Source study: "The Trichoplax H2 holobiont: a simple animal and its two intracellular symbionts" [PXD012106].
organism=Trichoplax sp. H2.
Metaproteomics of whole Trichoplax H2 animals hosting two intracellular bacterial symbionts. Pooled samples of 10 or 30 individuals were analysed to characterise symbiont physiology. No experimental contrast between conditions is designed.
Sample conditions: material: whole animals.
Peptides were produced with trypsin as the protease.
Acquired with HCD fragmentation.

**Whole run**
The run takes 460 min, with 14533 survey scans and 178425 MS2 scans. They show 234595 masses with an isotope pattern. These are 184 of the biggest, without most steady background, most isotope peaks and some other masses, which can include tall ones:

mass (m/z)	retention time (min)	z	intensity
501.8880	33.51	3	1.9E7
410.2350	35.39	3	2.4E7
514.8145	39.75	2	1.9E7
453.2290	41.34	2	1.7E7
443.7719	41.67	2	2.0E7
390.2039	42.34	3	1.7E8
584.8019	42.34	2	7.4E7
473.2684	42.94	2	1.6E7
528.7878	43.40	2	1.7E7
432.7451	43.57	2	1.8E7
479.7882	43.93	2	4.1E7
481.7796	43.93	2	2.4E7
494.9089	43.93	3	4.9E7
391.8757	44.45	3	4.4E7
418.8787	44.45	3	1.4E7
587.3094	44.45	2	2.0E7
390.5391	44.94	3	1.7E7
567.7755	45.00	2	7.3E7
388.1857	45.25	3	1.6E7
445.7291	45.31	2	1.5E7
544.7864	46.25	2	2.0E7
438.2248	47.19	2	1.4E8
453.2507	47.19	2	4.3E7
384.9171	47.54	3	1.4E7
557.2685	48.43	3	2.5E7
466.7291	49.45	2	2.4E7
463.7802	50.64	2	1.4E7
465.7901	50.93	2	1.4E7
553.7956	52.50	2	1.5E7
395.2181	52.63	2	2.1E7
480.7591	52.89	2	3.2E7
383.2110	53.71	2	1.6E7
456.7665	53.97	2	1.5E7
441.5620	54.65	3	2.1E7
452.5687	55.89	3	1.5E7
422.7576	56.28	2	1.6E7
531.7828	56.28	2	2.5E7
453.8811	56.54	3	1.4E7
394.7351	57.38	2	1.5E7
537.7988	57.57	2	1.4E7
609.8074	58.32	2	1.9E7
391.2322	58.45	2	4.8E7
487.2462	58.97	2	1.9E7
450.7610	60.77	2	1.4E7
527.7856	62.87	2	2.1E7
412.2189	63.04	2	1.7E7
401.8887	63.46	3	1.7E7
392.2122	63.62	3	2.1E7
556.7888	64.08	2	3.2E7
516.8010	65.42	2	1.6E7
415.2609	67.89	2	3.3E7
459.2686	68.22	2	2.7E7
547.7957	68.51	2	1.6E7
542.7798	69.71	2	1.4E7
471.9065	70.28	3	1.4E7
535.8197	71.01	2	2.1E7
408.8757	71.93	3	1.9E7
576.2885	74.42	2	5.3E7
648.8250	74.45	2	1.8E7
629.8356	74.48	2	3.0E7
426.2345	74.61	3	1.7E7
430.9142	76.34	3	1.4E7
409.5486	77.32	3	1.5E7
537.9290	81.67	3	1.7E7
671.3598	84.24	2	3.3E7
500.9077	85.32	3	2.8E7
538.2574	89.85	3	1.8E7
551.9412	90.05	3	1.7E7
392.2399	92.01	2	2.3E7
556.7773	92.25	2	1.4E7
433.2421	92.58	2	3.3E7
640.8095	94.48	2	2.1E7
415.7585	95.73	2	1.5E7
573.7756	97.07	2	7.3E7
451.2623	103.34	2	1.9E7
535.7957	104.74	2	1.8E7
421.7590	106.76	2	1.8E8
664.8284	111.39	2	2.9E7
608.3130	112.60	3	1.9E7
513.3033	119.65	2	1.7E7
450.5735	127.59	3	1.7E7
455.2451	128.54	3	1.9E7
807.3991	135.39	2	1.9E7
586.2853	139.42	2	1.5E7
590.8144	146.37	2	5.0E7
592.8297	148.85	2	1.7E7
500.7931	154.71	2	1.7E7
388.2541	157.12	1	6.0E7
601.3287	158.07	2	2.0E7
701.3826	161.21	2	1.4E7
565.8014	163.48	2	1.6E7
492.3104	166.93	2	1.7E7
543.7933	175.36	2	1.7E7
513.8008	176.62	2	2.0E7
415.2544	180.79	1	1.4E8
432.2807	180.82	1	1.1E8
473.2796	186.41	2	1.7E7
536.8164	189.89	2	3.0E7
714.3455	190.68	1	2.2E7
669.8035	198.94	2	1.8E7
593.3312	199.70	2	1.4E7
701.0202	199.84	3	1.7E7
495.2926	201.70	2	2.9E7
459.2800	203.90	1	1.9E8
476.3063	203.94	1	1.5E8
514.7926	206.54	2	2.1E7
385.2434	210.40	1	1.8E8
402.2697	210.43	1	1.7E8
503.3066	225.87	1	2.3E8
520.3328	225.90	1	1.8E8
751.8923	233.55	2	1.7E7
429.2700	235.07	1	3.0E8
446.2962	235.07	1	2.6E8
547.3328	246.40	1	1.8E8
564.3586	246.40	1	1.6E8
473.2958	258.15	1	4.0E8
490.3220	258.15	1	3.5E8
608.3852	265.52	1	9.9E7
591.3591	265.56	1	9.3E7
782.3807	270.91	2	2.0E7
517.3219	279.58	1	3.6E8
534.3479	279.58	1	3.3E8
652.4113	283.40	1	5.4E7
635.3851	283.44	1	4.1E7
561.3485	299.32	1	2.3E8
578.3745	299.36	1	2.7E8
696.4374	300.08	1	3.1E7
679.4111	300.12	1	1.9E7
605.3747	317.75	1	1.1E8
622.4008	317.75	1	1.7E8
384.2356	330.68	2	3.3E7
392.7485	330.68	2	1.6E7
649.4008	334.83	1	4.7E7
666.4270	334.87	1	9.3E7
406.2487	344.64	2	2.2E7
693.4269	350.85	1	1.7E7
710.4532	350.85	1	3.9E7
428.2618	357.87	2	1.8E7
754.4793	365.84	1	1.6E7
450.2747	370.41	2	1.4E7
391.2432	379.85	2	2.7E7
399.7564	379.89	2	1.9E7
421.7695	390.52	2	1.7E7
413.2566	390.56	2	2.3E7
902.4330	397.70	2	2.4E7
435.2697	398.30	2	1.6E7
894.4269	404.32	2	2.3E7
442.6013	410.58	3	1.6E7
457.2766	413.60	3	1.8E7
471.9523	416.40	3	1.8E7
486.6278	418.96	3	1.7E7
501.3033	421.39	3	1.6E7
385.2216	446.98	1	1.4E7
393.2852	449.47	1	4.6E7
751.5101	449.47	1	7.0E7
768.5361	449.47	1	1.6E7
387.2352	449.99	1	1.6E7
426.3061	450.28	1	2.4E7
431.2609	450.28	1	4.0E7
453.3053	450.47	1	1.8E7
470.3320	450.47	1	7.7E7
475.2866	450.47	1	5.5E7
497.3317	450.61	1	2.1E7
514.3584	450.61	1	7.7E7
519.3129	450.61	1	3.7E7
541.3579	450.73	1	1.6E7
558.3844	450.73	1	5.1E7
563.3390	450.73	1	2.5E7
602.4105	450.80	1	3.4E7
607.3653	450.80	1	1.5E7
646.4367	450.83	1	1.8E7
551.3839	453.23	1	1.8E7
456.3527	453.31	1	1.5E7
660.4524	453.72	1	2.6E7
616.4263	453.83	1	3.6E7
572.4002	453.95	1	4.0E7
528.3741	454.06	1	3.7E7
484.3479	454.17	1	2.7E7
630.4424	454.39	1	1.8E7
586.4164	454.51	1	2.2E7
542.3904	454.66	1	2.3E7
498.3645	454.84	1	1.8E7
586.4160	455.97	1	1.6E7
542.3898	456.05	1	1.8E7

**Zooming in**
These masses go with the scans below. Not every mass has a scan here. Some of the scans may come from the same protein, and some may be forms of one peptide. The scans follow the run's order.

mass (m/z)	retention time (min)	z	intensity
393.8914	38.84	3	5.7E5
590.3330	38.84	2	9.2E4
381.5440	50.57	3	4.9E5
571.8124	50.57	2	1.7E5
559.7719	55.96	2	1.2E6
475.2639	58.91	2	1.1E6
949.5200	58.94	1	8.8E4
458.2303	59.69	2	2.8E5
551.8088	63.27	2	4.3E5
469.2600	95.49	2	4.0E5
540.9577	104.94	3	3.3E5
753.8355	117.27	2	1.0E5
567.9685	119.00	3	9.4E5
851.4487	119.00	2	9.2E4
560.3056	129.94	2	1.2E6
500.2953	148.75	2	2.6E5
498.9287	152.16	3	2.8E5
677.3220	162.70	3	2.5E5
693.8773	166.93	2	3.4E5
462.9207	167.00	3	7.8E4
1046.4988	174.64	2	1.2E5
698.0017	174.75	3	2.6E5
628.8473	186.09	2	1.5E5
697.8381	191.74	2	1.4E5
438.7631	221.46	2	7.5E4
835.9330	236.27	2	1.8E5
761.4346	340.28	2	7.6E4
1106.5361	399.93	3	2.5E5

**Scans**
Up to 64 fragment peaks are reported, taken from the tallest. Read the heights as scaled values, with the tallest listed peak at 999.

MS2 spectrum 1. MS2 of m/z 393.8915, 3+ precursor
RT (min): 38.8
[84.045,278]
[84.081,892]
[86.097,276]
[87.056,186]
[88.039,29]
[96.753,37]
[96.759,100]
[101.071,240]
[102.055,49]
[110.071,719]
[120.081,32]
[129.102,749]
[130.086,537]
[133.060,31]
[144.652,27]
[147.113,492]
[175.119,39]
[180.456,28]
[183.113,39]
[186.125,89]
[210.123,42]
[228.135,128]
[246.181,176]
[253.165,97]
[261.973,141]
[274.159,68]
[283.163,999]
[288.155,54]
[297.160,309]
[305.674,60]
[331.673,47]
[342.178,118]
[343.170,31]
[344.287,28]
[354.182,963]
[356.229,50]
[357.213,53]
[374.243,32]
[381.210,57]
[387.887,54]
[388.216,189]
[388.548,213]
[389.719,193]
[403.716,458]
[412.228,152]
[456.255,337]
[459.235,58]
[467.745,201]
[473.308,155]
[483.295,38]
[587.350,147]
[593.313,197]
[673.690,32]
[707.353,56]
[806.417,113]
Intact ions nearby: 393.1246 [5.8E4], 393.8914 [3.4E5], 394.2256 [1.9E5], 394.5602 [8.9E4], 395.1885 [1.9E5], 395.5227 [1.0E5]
Peaks accounted for: 84.045 -> imm. Q-NH3, 84.081 -> imm. K-NH3, 86.097 -> imm. L/I, 87.056 -> imm. N, 88.039 -> imm. D, 101.071 -> imm. Q, 110.071 -> imm. H, 129.102 -> y1-H2O, 130.086 -> y1-NH3, 147.113 -> y1, 228.135 -> internal VQ, 246.181 -> y2, 253.165 -> b2-NH3, 288.155 -> b5-H2O 2+, 297.160 -> b5 2+, 342.178 -> internal NVQ, 343.170 -> internal RAD, 354.182 -> b6 2+, 356.229 -> y3-H2O, 357.213 -> y3-NH3, 374.243 -> y3, 387.887 -> precursor-H2O 3+, 388.216 -> precursor-NH3 3+, 388.548 -> precursor-NH3 3+ isotope, 403.716 -> b7 2+, 456.255 -> b4, 459.235 -> b8-NH3 2+, 467.745 -> b8 2+, 473.308 -> y4, 587.350 -> y5, 593.313 -> b5, 707.353 -> b6, 806.417 -> b7
Ranked matches:
  IRADHNVQVK - 99%
Protein: K Homology domain-containing protein (TRIADDRAFT_26766, B3S083, Trichoplax adhaerens)

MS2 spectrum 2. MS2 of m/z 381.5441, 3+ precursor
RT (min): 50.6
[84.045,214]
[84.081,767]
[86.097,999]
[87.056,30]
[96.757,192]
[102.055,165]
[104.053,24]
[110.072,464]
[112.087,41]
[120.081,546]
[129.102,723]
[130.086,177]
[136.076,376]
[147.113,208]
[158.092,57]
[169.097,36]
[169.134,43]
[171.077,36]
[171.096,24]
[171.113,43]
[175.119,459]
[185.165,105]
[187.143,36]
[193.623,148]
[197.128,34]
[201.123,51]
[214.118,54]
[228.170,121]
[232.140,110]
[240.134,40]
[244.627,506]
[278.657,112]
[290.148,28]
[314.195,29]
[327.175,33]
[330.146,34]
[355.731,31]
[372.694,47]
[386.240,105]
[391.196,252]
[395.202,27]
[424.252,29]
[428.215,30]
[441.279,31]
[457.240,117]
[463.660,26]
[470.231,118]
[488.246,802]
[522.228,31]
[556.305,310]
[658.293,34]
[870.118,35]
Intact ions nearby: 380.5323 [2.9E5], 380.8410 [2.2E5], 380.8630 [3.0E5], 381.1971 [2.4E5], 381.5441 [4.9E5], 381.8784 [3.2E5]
Peaks accounted for: 84.081 -> imm. K-NH3, 87.056 -> imm. N, 112.087 -> imm. R-NH3, 158.092 -> y1-NH3, 175.119 -> y1, 228.170 -> b2, 244.627 -> y4 2+, 278.657 -> b5 2+, 290.148 -> y2, 391.196 -> y3, 424.252 -> b4-NH3, 428.215 -> internal NVDV, 441.279 -> b4, 457.240 -> internal KNVD, 470.231 -> y4-H2O, 488.246 -> y4, 556.305 -> b5
Ranked matches:
  VKNVDVPTDR - 98%
Protein: RRM domain-containing protein (TRIADDRAFT_9217, B3RQ15, Trichoplax adhaerens)

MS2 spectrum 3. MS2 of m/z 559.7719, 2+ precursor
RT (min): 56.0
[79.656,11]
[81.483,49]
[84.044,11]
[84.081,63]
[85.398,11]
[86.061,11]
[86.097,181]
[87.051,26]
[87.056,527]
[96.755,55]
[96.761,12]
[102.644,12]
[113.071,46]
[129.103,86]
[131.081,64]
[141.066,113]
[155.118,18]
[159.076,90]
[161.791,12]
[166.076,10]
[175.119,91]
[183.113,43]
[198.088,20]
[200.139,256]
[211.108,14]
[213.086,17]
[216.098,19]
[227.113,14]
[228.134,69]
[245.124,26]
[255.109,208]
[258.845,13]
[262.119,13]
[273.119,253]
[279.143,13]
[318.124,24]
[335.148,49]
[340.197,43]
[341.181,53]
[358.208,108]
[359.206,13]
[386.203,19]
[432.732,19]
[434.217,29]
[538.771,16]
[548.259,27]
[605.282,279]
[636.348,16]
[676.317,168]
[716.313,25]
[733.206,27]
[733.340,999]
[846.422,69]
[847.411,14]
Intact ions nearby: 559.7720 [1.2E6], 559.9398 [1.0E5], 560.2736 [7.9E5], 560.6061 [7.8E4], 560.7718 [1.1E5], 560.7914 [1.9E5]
Peaks accounted for: 86.097 -> imm. L/I, 87.056 -> imm. N, 131.081 -> a2, 141.066 -> b2-H2O, 159.076 -> b2, 175.119 -> y1, 198.088 -> internal TN-H2O, 200.139 -> internal NI-CO, 216.098 -> internal TN, 228.134 -> internal NI, 245.124 -> a3, 255.109 -> b3-H2O, 273.119 -> b3, 318.124 -> y2-NH3, 335.148 -> y2, 358.208 -> a4, 386.203 -> b4, 434.217 -> y3, 548.259 -> y4, 605.282 -> y5, 676.317 -> y6, 716.313 -> y7-NH3, 733.340 -> y7, 846.422 -> y8
Ranked matches:
  GTNIGAGNVC(+57.02)R - 99%
Protein: Uncharacterized protein (TRIADDRAFT_55382, B3RUR3, Trichoplax adhaerens)

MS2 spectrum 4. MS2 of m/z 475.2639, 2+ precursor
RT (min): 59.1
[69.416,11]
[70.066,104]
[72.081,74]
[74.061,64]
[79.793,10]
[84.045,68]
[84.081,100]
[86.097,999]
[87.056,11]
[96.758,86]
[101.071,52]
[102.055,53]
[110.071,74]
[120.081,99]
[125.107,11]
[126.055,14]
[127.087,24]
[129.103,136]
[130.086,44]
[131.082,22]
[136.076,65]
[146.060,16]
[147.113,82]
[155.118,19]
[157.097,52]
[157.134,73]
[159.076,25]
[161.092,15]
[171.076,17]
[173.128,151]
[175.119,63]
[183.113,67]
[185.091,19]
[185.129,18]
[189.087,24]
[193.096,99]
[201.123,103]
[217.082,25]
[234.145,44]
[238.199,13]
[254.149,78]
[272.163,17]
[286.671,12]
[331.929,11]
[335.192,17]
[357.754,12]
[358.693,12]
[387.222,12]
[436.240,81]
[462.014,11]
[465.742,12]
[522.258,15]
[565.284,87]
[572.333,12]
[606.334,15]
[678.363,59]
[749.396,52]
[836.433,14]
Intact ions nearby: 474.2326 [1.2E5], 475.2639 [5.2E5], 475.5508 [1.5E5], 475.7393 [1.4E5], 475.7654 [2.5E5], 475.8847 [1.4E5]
Peaks accounted for: 74.061 -> imm. T, 84.045 -> imm. E-H2O, 84.081 -> imm. K-NH3, 86.097 -> imm. L/I, 102.055 -> imm. E, 129.103 -> y1-H2O, 130.086 -> y1-NH3, 131.082 -> internal SA-CO, 147.113 -> y1, 157.134 -> internal AI-CO, 159.076 -> internal SA, 161.092 -> internal TS-CO, 171.076 -> internal TS-H2O, 173.128 -> a2, 183.113 -> b2-H2O, 185.129 -> internal AI, 189.087 -> internal TS, 201.123 -> b2, 234.145 -> y2, 254.149 -> b3-H2O, 272.163 -> b3, 335.192 -> y3, 436.240 -> y4, 565.284 -> y5, 678.363 -> y6, 749.396 -> y7, 836.433 -> y8
Ranked matches:
  LSAIETTSK - 99%
Protein: Uncharacterized protein (TRIADDRAFT_55382, B3RUR3, Trichoplax adhaerens)

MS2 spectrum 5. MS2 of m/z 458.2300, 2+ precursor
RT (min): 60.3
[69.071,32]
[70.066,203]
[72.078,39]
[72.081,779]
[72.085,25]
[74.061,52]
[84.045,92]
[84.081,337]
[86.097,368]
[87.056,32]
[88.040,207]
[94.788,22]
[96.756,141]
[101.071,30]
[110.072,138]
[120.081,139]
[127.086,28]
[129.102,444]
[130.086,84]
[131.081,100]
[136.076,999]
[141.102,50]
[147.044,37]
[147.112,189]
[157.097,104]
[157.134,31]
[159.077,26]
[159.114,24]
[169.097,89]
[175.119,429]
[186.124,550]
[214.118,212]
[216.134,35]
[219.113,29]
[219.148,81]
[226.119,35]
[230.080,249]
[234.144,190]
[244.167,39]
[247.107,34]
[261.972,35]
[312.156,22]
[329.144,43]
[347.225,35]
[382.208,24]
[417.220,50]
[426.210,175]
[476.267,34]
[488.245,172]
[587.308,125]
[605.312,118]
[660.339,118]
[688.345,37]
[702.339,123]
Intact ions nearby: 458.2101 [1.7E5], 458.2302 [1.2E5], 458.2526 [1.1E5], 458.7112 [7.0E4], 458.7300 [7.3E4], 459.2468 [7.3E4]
Peaks accounted for: 70.066 -> imm. P, 72.081 -> imm. V, 74.061 -> imm. T, 87.056 -> a1, 88.040 -> imm. D, 175.119 -> y1, 186.124 -> a2, 214.118 -> b2, 312.156 -> internal DVP, 329.144 -> b3, 488.245 -> y4, 587.308 -> y5, 702.339 -> y6
Ranked matches:
  NVDVPTDR - 40%
  something unlisted - 60%
Protein: RRM domain-containing protein (TRIADDRAFT_9217, B3RQ15, Trichoplax adhaerens), if the peptide is right

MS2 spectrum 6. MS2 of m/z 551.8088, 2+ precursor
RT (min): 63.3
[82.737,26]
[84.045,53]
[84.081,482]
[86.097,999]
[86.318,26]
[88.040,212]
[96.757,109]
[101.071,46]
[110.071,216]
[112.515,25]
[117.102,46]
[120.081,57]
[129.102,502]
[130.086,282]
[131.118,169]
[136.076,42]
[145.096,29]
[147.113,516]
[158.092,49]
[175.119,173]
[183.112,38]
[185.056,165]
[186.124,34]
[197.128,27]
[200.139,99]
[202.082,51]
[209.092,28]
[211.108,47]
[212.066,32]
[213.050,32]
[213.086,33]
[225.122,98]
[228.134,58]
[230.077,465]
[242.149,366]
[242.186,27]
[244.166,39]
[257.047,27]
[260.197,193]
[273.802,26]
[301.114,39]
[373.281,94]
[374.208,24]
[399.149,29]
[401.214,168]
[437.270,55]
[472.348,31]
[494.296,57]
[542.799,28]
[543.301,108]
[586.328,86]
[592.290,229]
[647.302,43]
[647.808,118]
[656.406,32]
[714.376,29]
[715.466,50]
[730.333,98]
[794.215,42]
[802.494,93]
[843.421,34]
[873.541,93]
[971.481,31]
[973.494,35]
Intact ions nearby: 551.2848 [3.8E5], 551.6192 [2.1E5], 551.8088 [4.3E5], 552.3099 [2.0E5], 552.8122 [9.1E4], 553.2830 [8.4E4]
Peaks accounted for: 84.081 -> imm. K-NH3, 86.097 -> imm. L/I, 88.040 -> a1, 129.102 -> y1-H2O, 130.086 -> y1-NH3, 147.113 -> y1, 202.082 -> a2, 212.066 -> b2-H2O, 213.050 -> b2-NH3, 230.077 -> b2, 242.186 -> y2-H2O, 260.197 -> y2, 301.114 -> b3, 373.281 -> y3, 437.270 -> y8 2+, 472.348 -> y4, 494.296 -> y9 2+, 542.799 -> precursor-H2O 2+, 543.301 -> precursor-NH3 2+, 715.466 -> y6, 730.333 -> b7, 802.494 -> y7, 843.421 -> b8, 873.541 -> y8
Ranked matches:
  DNASDKVIIK - 99%
Protein: K Homology domain-containing protein (TRIADDRAFT_26766, B3S083, Trichoplax adhaerens)

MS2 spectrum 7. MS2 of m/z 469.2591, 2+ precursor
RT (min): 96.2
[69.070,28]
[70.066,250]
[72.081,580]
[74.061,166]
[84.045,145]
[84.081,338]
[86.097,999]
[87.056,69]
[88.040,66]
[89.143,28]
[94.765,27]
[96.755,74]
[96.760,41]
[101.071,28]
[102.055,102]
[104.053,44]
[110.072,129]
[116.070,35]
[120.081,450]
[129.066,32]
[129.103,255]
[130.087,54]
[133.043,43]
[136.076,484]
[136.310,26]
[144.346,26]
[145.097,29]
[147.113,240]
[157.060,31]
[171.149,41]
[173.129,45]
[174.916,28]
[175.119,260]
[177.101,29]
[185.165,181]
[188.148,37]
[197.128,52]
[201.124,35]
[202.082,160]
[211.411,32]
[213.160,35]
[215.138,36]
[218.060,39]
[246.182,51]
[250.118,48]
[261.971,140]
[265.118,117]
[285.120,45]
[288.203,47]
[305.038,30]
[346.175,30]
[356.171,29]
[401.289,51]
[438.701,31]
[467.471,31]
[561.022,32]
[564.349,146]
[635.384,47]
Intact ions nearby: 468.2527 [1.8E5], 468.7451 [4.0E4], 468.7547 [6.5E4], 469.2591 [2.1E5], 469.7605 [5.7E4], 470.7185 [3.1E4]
Peaks accounted for: 74.061 -> imm. T, 86.097 -> imm. L/I, 87.056 -> imm. N, 136.076 -> imm. Y, 175.119 -> y1, 202.082 -> b2, 285.120 -> b3-H2O, 288.203 -> y2, 401.289 -> y3, 564.349 -> y4, 635.384 -> y5
Ranked matches:
  SNTAYILR - 99%
Protein: Uncharacterized protein (TRIADDRAFT_55382, B3RUR3, Trichoplax adhaerens)

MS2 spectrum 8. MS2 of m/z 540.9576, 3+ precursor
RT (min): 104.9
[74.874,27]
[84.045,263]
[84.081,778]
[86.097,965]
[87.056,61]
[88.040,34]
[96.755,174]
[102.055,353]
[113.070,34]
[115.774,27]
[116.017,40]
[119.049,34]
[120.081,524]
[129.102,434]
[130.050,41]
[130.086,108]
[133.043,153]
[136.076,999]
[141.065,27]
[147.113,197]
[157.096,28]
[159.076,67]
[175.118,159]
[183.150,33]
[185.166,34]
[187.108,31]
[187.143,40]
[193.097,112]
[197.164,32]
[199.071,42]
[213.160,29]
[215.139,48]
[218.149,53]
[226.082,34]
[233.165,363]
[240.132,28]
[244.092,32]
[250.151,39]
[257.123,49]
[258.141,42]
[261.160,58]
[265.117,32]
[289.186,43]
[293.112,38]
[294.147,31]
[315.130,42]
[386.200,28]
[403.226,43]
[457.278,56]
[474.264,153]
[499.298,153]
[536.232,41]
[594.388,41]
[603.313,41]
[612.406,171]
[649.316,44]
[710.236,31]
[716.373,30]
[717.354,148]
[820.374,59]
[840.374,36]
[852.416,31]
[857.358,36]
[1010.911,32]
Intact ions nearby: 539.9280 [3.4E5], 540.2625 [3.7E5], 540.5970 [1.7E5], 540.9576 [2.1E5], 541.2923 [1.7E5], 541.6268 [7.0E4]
Peaks accounted for: 84.045 -> imm. E-H2O, 84.081 -> imm. K-NH3, 86.097 -> imm. L/I, 87.056 -> imm. N, 102.055 -> imm. E, 129.102 -> y1-H2O, 130.086 -> y1-NH3, 136.076 -> imm. Y, 147.113 -> y1, 218.149 -> y2, 257.123 -> internal ANA, 289.186 -> y3, 315.130 -> internal NEA, 386.200 -> y4-NH3, 403.226 -> y4, 474.264 -> y5, 594.388 -> b6-H2O, 603.313 -> y6, 612.406 -> b6, 717.354 -> y7
Ranked matches:
  KIVITGYENEANAAK - 99%
Protein: K Homology domain-containing protein (TRIADDRAFT_26766, B3S083, Trichoplax adhaerens)

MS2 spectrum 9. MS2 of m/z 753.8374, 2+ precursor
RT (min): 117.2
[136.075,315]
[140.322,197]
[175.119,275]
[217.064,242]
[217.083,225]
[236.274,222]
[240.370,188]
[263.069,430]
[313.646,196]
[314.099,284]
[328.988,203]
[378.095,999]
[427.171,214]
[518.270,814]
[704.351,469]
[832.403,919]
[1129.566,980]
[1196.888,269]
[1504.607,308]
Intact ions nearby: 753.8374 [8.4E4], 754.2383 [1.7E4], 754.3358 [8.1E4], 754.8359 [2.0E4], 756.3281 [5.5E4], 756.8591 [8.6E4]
Peaks accounted for: 175.119 -> y1, 263.069 -> b2, 314.099 -> b3-CH4SO, 378.095 -> b3, 518.270 -> y4, 704.351 -> y5, 832.403 -> y6, 1129.566 -> y9
Ranked matches:
  M(+15.99)DDPTVQWSQQR - 99%
Protein: Tr-type G domain-containing protein (TRIADDRAFT_53763, B3RQ36, Trichoplax adhaerens)

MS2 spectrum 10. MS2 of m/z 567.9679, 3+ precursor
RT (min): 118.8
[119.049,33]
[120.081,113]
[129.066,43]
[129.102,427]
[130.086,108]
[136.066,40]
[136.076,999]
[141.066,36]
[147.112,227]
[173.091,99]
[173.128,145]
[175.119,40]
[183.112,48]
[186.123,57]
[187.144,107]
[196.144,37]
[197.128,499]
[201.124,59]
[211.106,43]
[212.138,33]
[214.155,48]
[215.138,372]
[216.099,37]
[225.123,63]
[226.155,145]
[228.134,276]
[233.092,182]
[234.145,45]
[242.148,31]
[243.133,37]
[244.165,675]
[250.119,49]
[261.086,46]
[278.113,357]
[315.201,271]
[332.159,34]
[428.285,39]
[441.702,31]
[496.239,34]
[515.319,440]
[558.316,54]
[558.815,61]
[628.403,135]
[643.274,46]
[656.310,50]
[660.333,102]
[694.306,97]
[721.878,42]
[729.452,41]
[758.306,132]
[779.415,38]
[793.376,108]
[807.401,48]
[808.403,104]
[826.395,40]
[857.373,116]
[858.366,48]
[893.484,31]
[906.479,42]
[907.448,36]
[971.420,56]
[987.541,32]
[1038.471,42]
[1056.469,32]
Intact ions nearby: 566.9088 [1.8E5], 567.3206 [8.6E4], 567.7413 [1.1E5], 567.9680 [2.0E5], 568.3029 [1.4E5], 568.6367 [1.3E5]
Peaks accounted for: 129.102 -> y1-H2O, 130.086 -> y1-NH3, 147.112 -> y1, 215.138 -> a2, 225.123 -> b2-H2O, 226.155 -> y2-H2O, 243.133 -> b2, 244.165 -> y2, 315.201 -> y3, 428.285 -> y4, 515.319 -> y5, 558.316 -> y10 2+, 558.815 -> y10 2+ isotope, 628.403 -> y6, 721.878 -> y13-NH3 2+, 729.452 -> y7, 826.395 -> b7-H2O, 987.541 -> y9, 1056.469 -> b9-H2O
Ranked matches:
  ELENTKEETISIAPK - 99%
Protein: K Homology domain-containing protein (TRIADDRAFT_26766, B3S083, Trichoplax adhaerens)

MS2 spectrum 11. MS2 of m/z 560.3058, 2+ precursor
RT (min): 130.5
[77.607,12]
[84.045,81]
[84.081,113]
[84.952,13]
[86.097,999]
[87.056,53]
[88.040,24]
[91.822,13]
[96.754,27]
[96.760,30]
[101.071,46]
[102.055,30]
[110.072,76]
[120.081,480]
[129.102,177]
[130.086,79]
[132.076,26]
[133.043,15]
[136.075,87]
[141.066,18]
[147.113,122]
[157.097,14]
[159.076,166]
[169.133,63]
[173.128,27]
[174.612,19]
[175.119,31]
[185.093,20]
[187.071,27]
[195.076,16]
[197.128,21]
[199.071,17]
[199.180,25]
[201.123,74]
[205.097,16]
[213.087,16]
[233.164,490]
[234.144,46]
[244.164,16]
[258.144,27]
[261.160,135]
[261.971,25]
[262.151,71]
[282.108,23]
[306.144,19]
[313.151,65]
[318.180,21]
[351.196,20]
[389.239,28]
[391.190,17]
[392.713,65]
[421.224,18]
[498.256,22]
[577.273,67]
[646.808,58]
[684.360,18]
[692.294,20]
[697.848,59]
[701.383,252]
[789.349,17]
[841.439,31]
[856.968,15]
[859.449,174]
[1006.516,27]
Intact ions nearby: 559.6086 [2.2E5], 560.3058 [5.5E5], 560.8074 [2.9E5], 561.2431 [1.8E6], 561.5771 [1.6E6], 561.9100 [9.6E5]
Peaks accounted for: 84.045 -> imm. E-H2O, 84.081 -> imm. K-NH3, 86.097 -> imm. L/I, 101.071 -> imm. Q, 102.055 -> imm. E, 120.081 -> imm. F, 129.102 -> y1-H2O, 130.086 -> y1-NH3, 141.066 -> internal GT-H2O, 147.113 -> y1, 157.097 -> internal PS-CO, 159.076 -> internal GT, 185.093 -> internal PS, 205.097 -> internal FG, 233.164 -> a2, 258.144 -> y2-H2O, 261.160 -> b2, 306.144 -> internal FGT, 313.151 -> internal PSQ, 318.180 -> b3, 351.196 -> y6 2+, 389.239 -> y3, 392.713 -> y7-H2O 2+, 421.224 -> y8-H2O 2+, 684.360 -> y6-NH3, 701.383 -> y6, 841.439 -> y8-H2O, 859.449 -> y8, 1006.516 -> y9
Ranked matches:
  IFGTPSQIEK - 99%
Protein: K Homology domain-containing protein (TRIADDRAFT_26766, B3S083, Trichoplax adhaerens)

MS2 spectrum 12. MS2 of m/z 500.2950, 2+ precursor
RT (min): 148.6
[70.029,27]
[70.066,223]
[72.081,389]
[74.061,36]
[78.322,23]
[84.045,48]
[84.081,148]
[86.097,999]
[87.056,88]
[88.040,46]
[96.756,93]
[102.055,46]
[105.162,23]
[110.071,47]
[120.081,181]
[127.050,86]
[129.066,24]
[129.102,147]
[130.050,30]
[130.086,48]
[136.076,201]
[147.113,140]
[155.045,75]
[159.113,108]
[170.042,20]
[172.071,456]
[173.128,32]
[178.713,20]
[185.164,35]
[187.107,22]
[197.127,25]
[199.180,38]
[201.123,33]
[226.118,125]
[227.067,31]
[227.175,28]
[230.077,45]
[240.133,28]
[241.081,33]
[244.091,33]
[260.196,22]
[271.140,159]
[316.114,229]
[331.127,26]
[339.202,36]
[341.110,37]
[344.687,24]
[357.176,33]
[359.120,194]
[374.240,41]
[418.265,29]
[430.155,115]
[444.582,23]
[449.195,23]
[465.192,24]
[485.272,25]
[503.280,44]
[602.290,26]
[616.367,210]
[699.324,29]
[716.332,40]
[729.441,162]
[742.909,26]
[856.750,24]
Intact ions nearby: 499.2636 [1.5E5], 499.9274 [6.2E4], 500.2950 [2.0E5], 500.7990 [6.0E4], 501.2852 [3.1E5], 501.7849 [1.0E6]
Peaks accounted for: 72.081 -> imm. V, 84.045 -> imm. E-H2O, 84.081 -> imm. K-NH3, 86.097 -> imm. L/I, 87.056 -> imm. N, 102.055 -> imm. E, 129.102 -> y1-H2O, 130.086 -> y1-NH3, 147.113 -> y1, 155.045 -> b2-NH3, 172.071 -> b2, 199.180 -> internal LI-CO, 227.175 -> internal LI, 244.091 -> internal EN, 260.196 -> y2, 271.140 -> b3, 357.176 -> internal IEN, 374.240 -> y3, 485.272 -> y4-H2O, 503.280 -> y4, 616.367 -> y5, 729.441 -> y6
Ranked matches:
  GNVLIENLK - 99%
Protein: Uncharacterized protein (TRIADDRAFT_55382, B3RUR3, Trichoplax adhaerens)

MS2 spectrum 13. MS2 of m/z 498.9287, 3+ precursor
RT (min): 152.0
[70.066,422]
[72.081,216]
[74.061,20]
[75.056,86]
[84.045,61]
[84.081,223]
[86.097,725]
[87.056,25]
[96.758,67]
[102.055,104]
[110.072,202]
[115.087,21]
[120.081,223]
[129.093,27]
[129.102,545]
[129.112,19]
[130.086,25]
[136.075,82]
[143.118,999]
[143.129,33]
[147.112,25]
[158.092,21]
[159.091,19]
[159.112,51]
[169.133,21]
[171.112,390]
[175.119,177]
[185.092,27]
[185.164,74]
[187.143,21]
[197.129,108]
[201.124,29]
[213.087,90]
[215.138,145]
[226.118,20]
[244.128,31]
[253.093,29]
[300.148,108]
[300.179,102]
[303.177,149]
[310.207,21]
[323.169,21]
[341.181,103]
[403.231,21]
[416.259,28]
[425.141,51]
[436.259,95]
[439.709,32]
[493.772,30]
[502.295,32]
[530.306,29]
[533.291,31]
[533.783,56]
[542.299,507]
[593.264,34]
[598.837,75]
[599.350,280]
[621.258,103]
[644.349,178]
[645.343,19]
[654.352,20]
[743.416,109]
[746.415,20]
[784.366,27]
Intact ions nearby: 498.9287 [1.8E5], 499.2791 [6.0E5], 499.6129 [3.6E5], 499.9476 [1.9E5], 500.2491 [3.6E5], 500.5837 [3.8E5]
Peaks accounted for: 70.066 -> imm. P, 72.081 -> imm. V, 84.081 -> imm. K-NH3, 86.097 -> imm. L/I, 110.072 -> imm. H, 120.081 -> imm. F, 129.112 -> imm. R, 158.092 -> y1-NH3, 175.119 -> y1, 253.093 -> b2, 300.179 -> y5 2+, 403.231 -> y3, 425.141 -> b4, 439.709 -> b8-H2O 2+, 502.295 -> y4, 593.264 -> a6, 599.350 -> y5, 621.258 -> b6, 746.415 -> y6
Ranked matches:
  HDDGPVKFPVIDR - 99%
Protein: Tr-type G domain-containing protein (TRIADDRAFT_53763, B3RQ36, Trichoplax adhaerens)
Further peaks fit a co-eluting peptide: GIELPDKVNNIGAR, charge 3, m/z 499.28; its peaks: 171.112 -> b2, 303.177 -> y3, 416.259 -> y4, 530.306 -> y5, 644.349 -> y6, 743.416 -> y7

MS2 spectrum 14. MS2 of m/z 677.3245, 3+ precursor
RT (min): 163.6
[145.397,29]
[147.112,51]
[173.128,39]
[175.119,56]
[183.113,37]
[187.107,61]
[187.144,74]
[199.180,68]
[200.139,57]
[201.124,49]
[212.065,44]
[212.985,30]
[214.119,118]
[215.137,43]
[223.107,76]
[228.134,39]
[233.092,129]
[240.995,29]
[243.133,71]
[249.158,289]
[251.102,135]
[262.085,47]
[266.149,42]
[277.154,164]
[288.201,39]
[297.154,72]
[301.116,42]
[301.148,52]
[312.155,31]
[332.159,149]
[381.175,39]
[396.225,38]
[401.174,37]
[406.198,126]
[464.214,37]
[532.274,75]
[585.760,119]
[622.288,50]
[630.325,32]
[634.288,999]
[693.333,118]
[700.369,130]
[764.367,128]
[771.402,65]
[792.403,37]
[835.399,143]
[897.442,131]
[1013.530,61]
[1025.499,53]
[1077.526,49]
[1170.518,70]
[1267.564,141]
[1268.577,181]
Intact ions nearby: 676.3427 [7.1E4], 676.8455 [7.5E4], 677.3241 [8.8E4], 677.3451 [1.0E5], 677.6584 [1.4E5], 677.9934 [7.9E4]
Peaks accounted for: 147.112 -> y1, 223.107 -> a2, 233.092 -> b2-H2O, 251.102 -> b2, 266.149 -> internal PPA, 301.148 -> internal SVN, 332.159 -> b3-H2O, 381.175 -> internal PPAD, 464.214 -> b4, 585.760 -> y10 2+, 622.288 -> y5, 634.288 -> y11 2+, 1170.518 -> y10, 1267.564 -> y11, 1268.577 -> y11 isotope
Ranked matches:
  YSVNISVPPADQHSDC(+57.02)IK - 90%
Protein: K Homology domain-containing protein (TRIADDRAFT_26766, B3S083, Trichoplax adhaerens)

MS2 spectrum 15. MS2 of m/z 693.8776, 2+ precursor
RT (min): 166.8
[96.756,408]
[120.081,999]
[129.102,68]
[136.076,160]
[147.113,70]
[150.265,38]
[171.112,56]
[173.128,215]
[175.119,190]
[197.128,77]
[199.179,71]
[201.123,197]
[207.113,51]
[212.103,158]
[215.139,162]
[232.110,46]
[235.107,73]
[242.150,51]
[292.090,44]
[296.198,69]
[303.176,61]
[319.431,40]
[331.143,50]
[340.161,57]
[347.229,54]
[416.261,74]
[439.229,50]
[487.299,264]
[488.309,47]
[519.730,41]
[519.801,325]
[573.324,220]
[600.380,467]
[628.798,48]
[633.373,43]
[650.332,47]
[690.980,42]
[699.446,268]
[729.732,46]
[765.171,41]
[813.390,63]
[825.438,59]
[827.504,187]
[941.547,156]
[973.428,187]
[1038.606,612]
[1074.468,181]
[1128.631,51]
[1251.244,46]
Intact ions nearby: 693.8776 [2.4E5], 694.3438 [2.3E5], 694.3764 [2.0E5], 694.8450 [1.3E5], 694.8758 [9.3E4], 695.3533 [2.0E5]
Peaks accounted for: 120.081 -> imm. F, 175.119 -> y1, 207.113 -> a2, 212.103 -> internal NP, 235.107 -> b2, 242.150 -> internal LQ, 303.176 -> y2, 331.143 -> b3-H2O, 340.161 -> internal PNQ, 416.261 -> y3, 439.229 -> internal PNQV, 487.299 -> y4, 519.801 -> y9 2+, 600.380 -> y5, 699.446 -> y6, 827.504 -> y7, 941.547 -> y8, 1038.606 -> y9
Ranked matches:
  FSNPNQVIALQR - 99%
Protein: Uncharacterized protein (TRIADDRAFT_55382, B3RUR3, Trichoplax adhaerens)
Further peaks fit a co-eluting peptide: LSLTC(+57.02)YTTSVDK, charge 2, m/z 694.34; its peaks: 147.113 -> y1, 201.123 -> b2, 650.332 -> y6, 813.390 -> y7, 973.428 -> y8, 1074.468 -> y9

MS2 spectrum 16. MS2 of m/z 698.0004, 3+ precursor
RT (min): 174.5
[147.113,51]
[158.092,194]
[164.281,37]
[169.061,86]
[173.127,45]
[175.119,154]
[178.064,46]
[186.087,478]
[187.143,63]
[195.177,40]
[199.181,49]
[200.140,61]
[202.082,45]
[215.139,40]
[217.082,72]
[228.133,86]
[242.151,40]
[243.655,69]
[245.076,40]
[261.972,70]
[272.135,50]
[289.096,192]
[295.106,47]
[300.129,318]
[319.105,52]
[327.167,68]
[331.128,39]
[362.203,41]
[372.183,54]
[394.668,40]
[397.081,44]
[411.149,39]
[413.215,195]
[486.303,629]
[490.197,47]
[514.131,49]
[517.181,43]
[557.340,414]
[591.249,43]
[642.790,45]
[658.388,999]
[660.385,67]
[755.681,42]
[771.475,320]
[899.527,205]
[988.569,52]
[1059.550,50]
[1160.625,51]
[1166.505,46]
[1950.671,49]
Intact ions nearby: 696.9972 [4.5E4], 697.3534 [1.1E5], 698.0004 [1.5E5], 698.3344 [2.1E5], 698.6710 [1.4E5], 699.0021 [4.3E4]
Peaks accounted for: 158.092 -> a2, 169.061 -> b2-NH3, 175.119 -> y1, 186.087 -> b2, 187.143 -> internal LT-CO, 200.140 -> internal NI-CO, 202.082 -> internal GSG, 215.139 -> internal LT, 228.133 -> internal NI, 242.151 -> internal QL, 243.655 -> y4 2+, 272.135 -> a3, 289.096 -> internal C(+57.02)Q, 300.129 -> b3, 319.105 -> internal GTC(+57.02), 413.215 -> b4, 486.303 -> y4, 557.340 -> y5, 658.388 -> y6, 771.475 -> y7, 899.527 -> y8, 1059.550 -> y9
Ranked matches:
  NANIGSGTC(+57.02)GTC(+57.02)QLTAPLTR - 99%
Protein: Uncharacterized protein (TRIADDRAFT_55382, B3RUR3, Trichoplax adhaerens)

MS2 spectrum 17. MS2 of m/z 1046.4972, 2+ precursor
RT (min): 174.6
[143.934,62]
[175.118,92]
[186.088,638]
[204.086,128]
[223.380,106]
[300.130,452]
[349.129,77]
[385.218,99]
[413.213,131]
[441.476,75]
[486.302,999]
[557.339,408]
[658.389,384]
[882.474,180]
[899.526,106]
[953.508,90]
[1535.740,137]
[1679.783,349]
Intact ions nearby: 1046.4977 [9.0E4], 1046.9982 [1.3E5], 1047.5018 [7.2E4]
The same neutral mass as scan 16, in a different charge state and at about the same time. Recurring here: that scan's b2, b3, b4, y1, y4, y5, y6 and y8.
Peaks accounted for: 175.118 -> y1, 186.088 -> b2, 300.130 -> b3, 385.218 -> a4, 413.213 -> b4, 486.302 -> y4, 557.339 -> y5, 658.389 -> y6, 899.526 -> y8, 1535.740 -> y14, 1679.783 -> y16
Ranked matches:
  NANIGSGTC(+57.02)GTC(+57.02)QLTAPLTR - 90%
Protein: Uncharacterized protein (TRIADDRAFT_55382, B3RUR3, Trichoplax adhaerens)

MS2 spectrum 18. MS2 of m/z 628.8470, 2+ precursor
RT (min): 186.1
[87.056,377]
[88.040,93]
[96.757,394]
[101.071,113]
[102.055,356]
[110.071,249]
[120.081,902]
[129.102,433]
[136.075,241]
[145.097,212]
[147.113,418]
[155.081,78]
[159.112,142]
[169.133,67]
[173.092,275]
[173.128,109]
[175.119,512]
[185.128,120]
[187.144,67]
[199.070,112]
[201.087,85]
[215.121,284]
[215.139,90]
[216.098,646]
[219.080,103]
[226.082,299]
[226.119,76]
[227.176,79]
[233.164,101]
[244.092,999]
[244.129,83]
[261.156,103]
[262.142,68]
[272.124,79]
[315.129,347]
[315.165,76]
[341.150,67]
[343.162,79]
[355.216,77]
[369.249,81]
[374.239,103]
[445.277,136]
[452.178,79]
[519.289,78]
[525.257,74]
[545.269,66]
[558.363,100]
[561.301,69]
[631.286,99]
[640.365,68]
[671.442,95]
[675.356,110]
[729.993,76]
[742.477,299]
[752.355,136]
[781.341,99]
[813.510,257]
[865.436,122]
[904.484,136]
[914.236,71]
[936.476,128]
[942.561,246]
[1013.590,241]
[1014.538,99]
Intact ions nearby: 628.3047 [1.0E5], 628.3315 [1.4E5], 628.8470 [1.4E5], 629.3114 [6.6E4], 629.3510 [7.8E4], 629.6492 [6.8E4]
Peaks accounted for: 87.056 -> a1, 102.055 -> imm. E, 129.102 -> y1-H2O, 147.113 -> y1, 173.092 -> internal EA-CO, 185.128 -> internal AI, 201.087 -> internal EA, 216.098 -> a2, 226.082 -> b2-H2O, 227.176 -> internal IL, 244.092 -> b2, 244.129 -> y2-NH3, 261.156 -> y2, 272.124 -> internal AEA, 315.129 -> b3, 343.162 -> internal AEAA, 369.249 -> internal AAIL, 374.239 -> y3, 445.277 -> y4, 558.363 -> y5, 671.442 -> y6, 742.477 -> y7, 813.510 -> y8, 865.436 -> b9-H2O, 942.561 -> y9, 1013.590 -> y10
Ranked matches:
  NEAEAAILALNK - 99%
Protein: RRM domain-containing protein (TRIADDRAFT_28658, B3S3T3, Trichoplax adhaerens)

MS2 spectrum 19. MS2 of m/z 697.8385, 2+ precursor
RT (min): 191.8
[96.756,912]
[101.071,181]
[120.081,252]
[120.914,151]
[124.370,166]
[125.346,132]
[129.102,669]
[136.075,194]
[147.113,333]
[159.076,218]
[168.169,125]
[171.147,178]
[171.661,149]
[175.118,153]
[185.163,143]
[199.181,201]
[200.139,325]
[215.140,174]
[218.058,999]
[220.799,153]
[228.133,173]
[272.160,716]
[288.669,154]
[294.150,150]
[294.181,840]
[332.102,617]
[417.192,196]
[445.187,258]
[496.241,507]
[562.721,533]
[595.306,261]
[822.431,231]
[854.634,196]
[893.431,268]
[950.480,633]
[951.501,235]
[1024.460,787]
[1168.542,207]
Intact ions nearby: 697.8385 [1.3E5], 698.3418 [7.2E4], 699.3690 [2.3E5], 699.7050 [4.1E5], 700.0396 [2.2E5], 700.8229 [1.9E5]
Peaks accounted for: 101.071 -> imm. Q, 120.081 -> imm. F, 129.102 -> y1-H2O, 147.113 -> y1, 218.058 -> b2, 294.181 -> y2, 332.102 -> b3, 417.192 -> a4, 445.187 -> b4, 496.241 -> y4, 595.306 -> y5, 822.431 -> y7, 950.480 -> y8
Ranked matches:
  GC(+57.02)NIQQVVSDFK - 99%
Protein: K Homology domain-containing protein (TRIADDRAFT_26766, B3S083, Trichoplax adhaerens)

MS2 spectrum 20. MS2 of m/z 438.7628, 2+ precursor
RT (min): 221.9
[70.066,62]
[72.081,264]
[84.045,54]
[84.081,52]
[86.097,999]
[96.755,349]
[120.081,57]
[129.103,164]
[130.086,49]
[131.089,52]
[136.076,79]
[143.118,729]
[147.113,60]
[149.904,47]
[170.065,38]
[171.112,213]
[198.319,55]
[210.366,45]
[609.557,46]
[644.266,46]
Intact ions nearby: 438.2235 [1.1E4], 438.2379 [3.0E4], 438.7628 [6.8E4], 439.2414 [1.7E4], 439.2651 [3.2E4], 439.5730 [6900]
Peaks accounted for: -
Ranked matches: no reliable match

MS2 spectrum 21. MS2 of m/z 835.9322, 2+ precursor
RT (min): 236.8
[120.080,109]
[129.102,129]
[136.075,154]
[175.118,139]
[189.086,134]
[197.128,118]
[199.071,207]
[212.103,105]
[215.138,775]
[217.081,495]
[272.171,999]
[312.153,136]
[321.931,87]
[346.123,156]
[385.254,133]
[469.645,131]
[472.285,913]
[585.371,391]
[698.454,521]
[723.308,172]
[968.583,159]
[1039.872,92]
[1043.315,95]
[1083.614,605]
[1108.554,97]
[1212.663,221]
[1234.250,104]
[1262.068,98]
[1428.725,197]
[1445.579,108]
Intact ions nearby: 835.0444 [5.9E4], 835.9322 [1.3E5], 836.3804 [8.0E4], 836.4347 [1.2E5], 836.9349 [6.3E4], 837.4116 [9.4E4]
Peaks accounted for: 175.118 -> y1, 189.086 -> internal SE-CO, 199.071 -> internal SE-H2O, 215.138 -> a2, 217.081 -> internal SE, 272.171 -> y2, 312.153 -> b3-H2O, 346.123 -> internal SEE, 385.254 -> y3, 472.285 -> y4, 585.371 -> y5, 698.454 -> y6, 968.583 -> y9, 1083.614 -> y10, 1212.663 -> y11, 1428.725 -> y13
Ranked matches:
  EISEEN(+0.98)GNVIISIPR - 99%
Protein: K Homology domain-containing protein (TRIADDRAFT_26766, B3S083, Trichoplax adhaerens)

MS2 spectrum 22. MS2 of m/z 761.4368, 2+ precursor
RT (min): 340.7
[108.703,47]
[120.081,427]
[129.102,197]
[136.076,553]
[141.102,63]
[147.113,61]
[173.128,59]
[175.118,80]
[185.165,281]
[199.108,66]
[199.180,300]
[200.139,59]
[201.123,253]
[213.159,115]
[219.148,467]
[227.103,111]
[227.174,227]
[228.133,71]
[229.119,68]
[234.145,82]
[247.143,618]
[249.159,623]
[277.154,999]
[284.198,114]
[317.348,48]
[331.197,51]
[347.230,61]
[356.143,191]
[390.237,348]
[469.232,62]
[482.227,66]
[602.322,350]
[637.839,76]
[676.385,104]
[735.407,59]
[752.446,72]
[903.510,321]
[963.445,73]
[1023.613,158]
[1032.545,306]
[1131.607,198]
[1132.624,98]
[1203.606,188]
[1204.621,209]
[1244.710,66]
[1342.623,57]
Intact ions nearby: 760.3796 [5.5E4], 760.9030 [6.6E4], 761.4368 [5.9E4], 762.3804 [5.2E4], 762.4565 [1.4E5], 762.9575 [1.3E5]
Peaks accounted for: 129.102 -> y1-H2O, 136.076 -> imm. Y, 147.113 -> y1, 228.133 -> internal GAV, 249.159 -> a2, 277.154 -> b2, 390.237 -> b3, 676.385 -> y6, 903.510 -> y9, 1032.545 -> y10, 1131.607 -> y11, 1244.710 -> y12
Ranked matches:
  IYLVEGAVSDLITK at M+1 - 75%
  something unlisted - 25%
Protein: Uncharacterized protein (TRIADDRAFT_63110, B3RW74, Trichoplax adhaerens), if the peptide is right

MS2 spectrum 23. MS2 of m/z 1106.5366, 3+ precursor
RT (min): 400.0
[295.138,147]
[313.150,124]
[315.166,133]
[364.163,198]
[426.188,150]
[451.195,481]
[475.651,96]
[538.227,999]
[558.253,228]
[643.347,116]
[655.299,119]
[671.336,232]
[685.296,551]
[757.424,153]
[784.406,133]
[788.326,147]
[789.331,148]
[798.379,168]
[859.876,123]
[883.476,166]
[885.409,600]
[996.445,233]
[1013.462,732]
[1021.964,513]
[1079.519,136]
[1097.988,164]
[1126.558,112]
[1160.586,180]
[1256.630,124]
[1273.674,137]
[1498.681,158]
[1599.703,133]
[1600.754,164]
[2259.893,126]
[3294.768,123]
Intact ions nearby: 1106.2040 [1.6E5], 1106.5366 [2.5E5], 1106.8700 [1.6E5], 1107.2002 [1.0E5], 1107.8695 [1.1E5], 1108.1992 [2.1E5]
Peaks accounted for: 295.138 -> internal PQS-H2O, 313.150 -> internal PQS, 315.166 -> internal SNL, 364.163 -> y3, 451.195 -> y4, 538.227 -> y5, 558.253 -> b5, 671.336 -> b6, 685.296 -> y6, 784.406 -> b7, 798.379 -> y7, 883.476 -> b8, 885.409 -> y8, 996.445 -> y9-NH3, 1013.462 -> y9, 1021.964 -> y18 2+, 1126.558 -> y10, 1160.586 -> b10, 1256.630 -> b11-NH3, 1273.674 -> b11, 1498.681 -> y13, 1599.703 -> y14
Ranked matches:
  IDQSNLIVNYLPQSMTQDEIQSLFSSC(+57.02)GK at M+2 - 99%
Protein: RRM domain-containing protein (TRIADDRAFT_28658, B3S3T3, Trichoplax adhaerens)

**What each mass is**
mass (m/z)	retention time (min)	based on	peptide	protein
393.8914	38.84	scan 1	IRADHNVQVK	K Homology domain-containing protein (B3S083)
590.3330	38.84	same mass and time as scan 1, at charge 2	IRADHNVQVK	K Homology domain-containing protein (B3S083)
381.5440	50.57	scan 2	VKNVDVPTDR	RRM domain-containing protein (B3RQ15)
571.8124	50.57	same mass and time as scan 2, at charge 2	VKNVDVPTDR	RRM domain-containing protein (B3RQ15)
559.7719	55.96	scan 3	GTNIGAGNVC(+57.02)R	Uncharacterized protein (B3RUR3)
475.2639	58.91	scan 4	LSAIETTSK	Uncharacterized protein (B3RUR3)
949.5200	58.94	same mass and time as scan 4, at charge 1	LSAIETTSK	Uncharacterized protein (B3RUR3)
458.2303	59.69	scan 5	NVDVPTDR (only a guess)	RRM domain-containing protein (B3RQ15), if the peptide is right
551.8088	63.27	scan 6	DNASDKVIIK	K Homology domain-containing protein (B3S083)
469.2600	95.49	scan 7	SNTAYILR	Uncharacterized protein (B3RUR3)
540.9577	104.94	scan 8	KIVITGYENEANAAK	K Homology domain-containing protein (B3S083)
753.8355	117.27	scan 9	M(+15.99)DDPTVQWSQQR	Tr-type G domain-containing protein (B3RQ36)
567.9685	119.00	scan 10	ELENTKEETISIAPK	K Homology domain-containing protein (B3S083)
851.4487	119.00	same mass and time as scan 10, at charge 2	ELENTKEETISIAPK	K Homology domain-containing protein (B3S083)
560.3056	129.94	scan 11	IFGTPSQIEK	K Homology domain-containing protein (B3S083)
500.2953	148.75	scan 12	GNVLIENLK	Uncharacterized protein (B3RUR3)
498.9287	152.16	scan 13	HDDGPVKFPVIDR	Tr-type G domain-containing protein (B3RQ36)
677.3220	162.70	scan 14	YSVNISVPPADQHSDC(+57.02)IK	K Homology domain-containing protein (B3S083)
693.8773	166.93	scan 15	FSNPNQVIALQR	Uncharacterized protein (B3RUR3)
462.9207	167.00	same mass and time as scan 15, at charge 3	FSNPNQVIALQR	Uncharacterized protein (B3RUR3)
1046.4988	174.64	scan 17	NANIGSGTC(+57.02)GTC(+57.02)QLTAPLTR	Uncharacterized protein (B3RUR3)
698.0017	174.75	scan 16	NANIGSGTC(+57.02)GTC(+57.02)QLTAPLTR	Uncharacterized protein (B3RUR3)
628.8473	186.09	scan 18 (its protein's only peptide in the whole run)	NEAEAAILALNK	RRM domain-containing protein (B3S3T3) (rests on one peptide)
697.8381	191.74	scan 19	GC(+57.02)NIQQVVSDFK	K Homology domain-containing protein (B3S083)
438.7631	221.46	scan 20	unknown	-
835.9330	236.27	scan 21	EISEEN(+0.98)GNVIISIPR	K Homology domain-containing protein (B3S083)
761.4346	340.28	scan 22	IYLVEGAVSDLITK at M+1 (uncertain)	Uncharacterized protein (B3RW74), if the peptide is right
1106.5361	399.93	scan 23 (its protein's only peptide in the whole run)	IDQSNLIVNYLPQSMTQDEIQSLFSSC(+57.02)GK at M+2	RRM domain-containing protein (B3S3T3) (rests on one peptide)

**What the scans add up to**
- Scans 1, 6, 8, 10, 11, 14, 19 and 21: 8 peptides of K Homology domain-containing protein (TRIADDRAFT_26766, B3S083, Trichoplax adhaerens). These scans cover residues 771-785, 800-824, 867-878, 962-989, 1038-1047 and 1058-1072 of its 1244 residues.
- Scans 3, 4, 7, 12, 15, 16 and 17: 6 peptides of Uncharacterized protein (TRIADDRAFT_55382, B3RUR3, Trichoplax adhaerens). These scans cover residues 10-21, 268-276, 309-328, 433-441, 622-632 and 758-765 of its 973 residues.
- Scans 9 and 13: 2 peptides of Tr-type G domain-containing protein (TRIADDRAFT_53763, B3RQ36, Trichoplax adhaerens). These scans cover residues 279-290 and 356-368 of its 564 residues.
- Scans 18 and 23: 2 peptides of RRM domain-containing protein (TRIADDRAFT_28658, B3S3T3, Trichoplax adhaerens). These scans cover residues 5-33 and 145-156 of its 309 residues.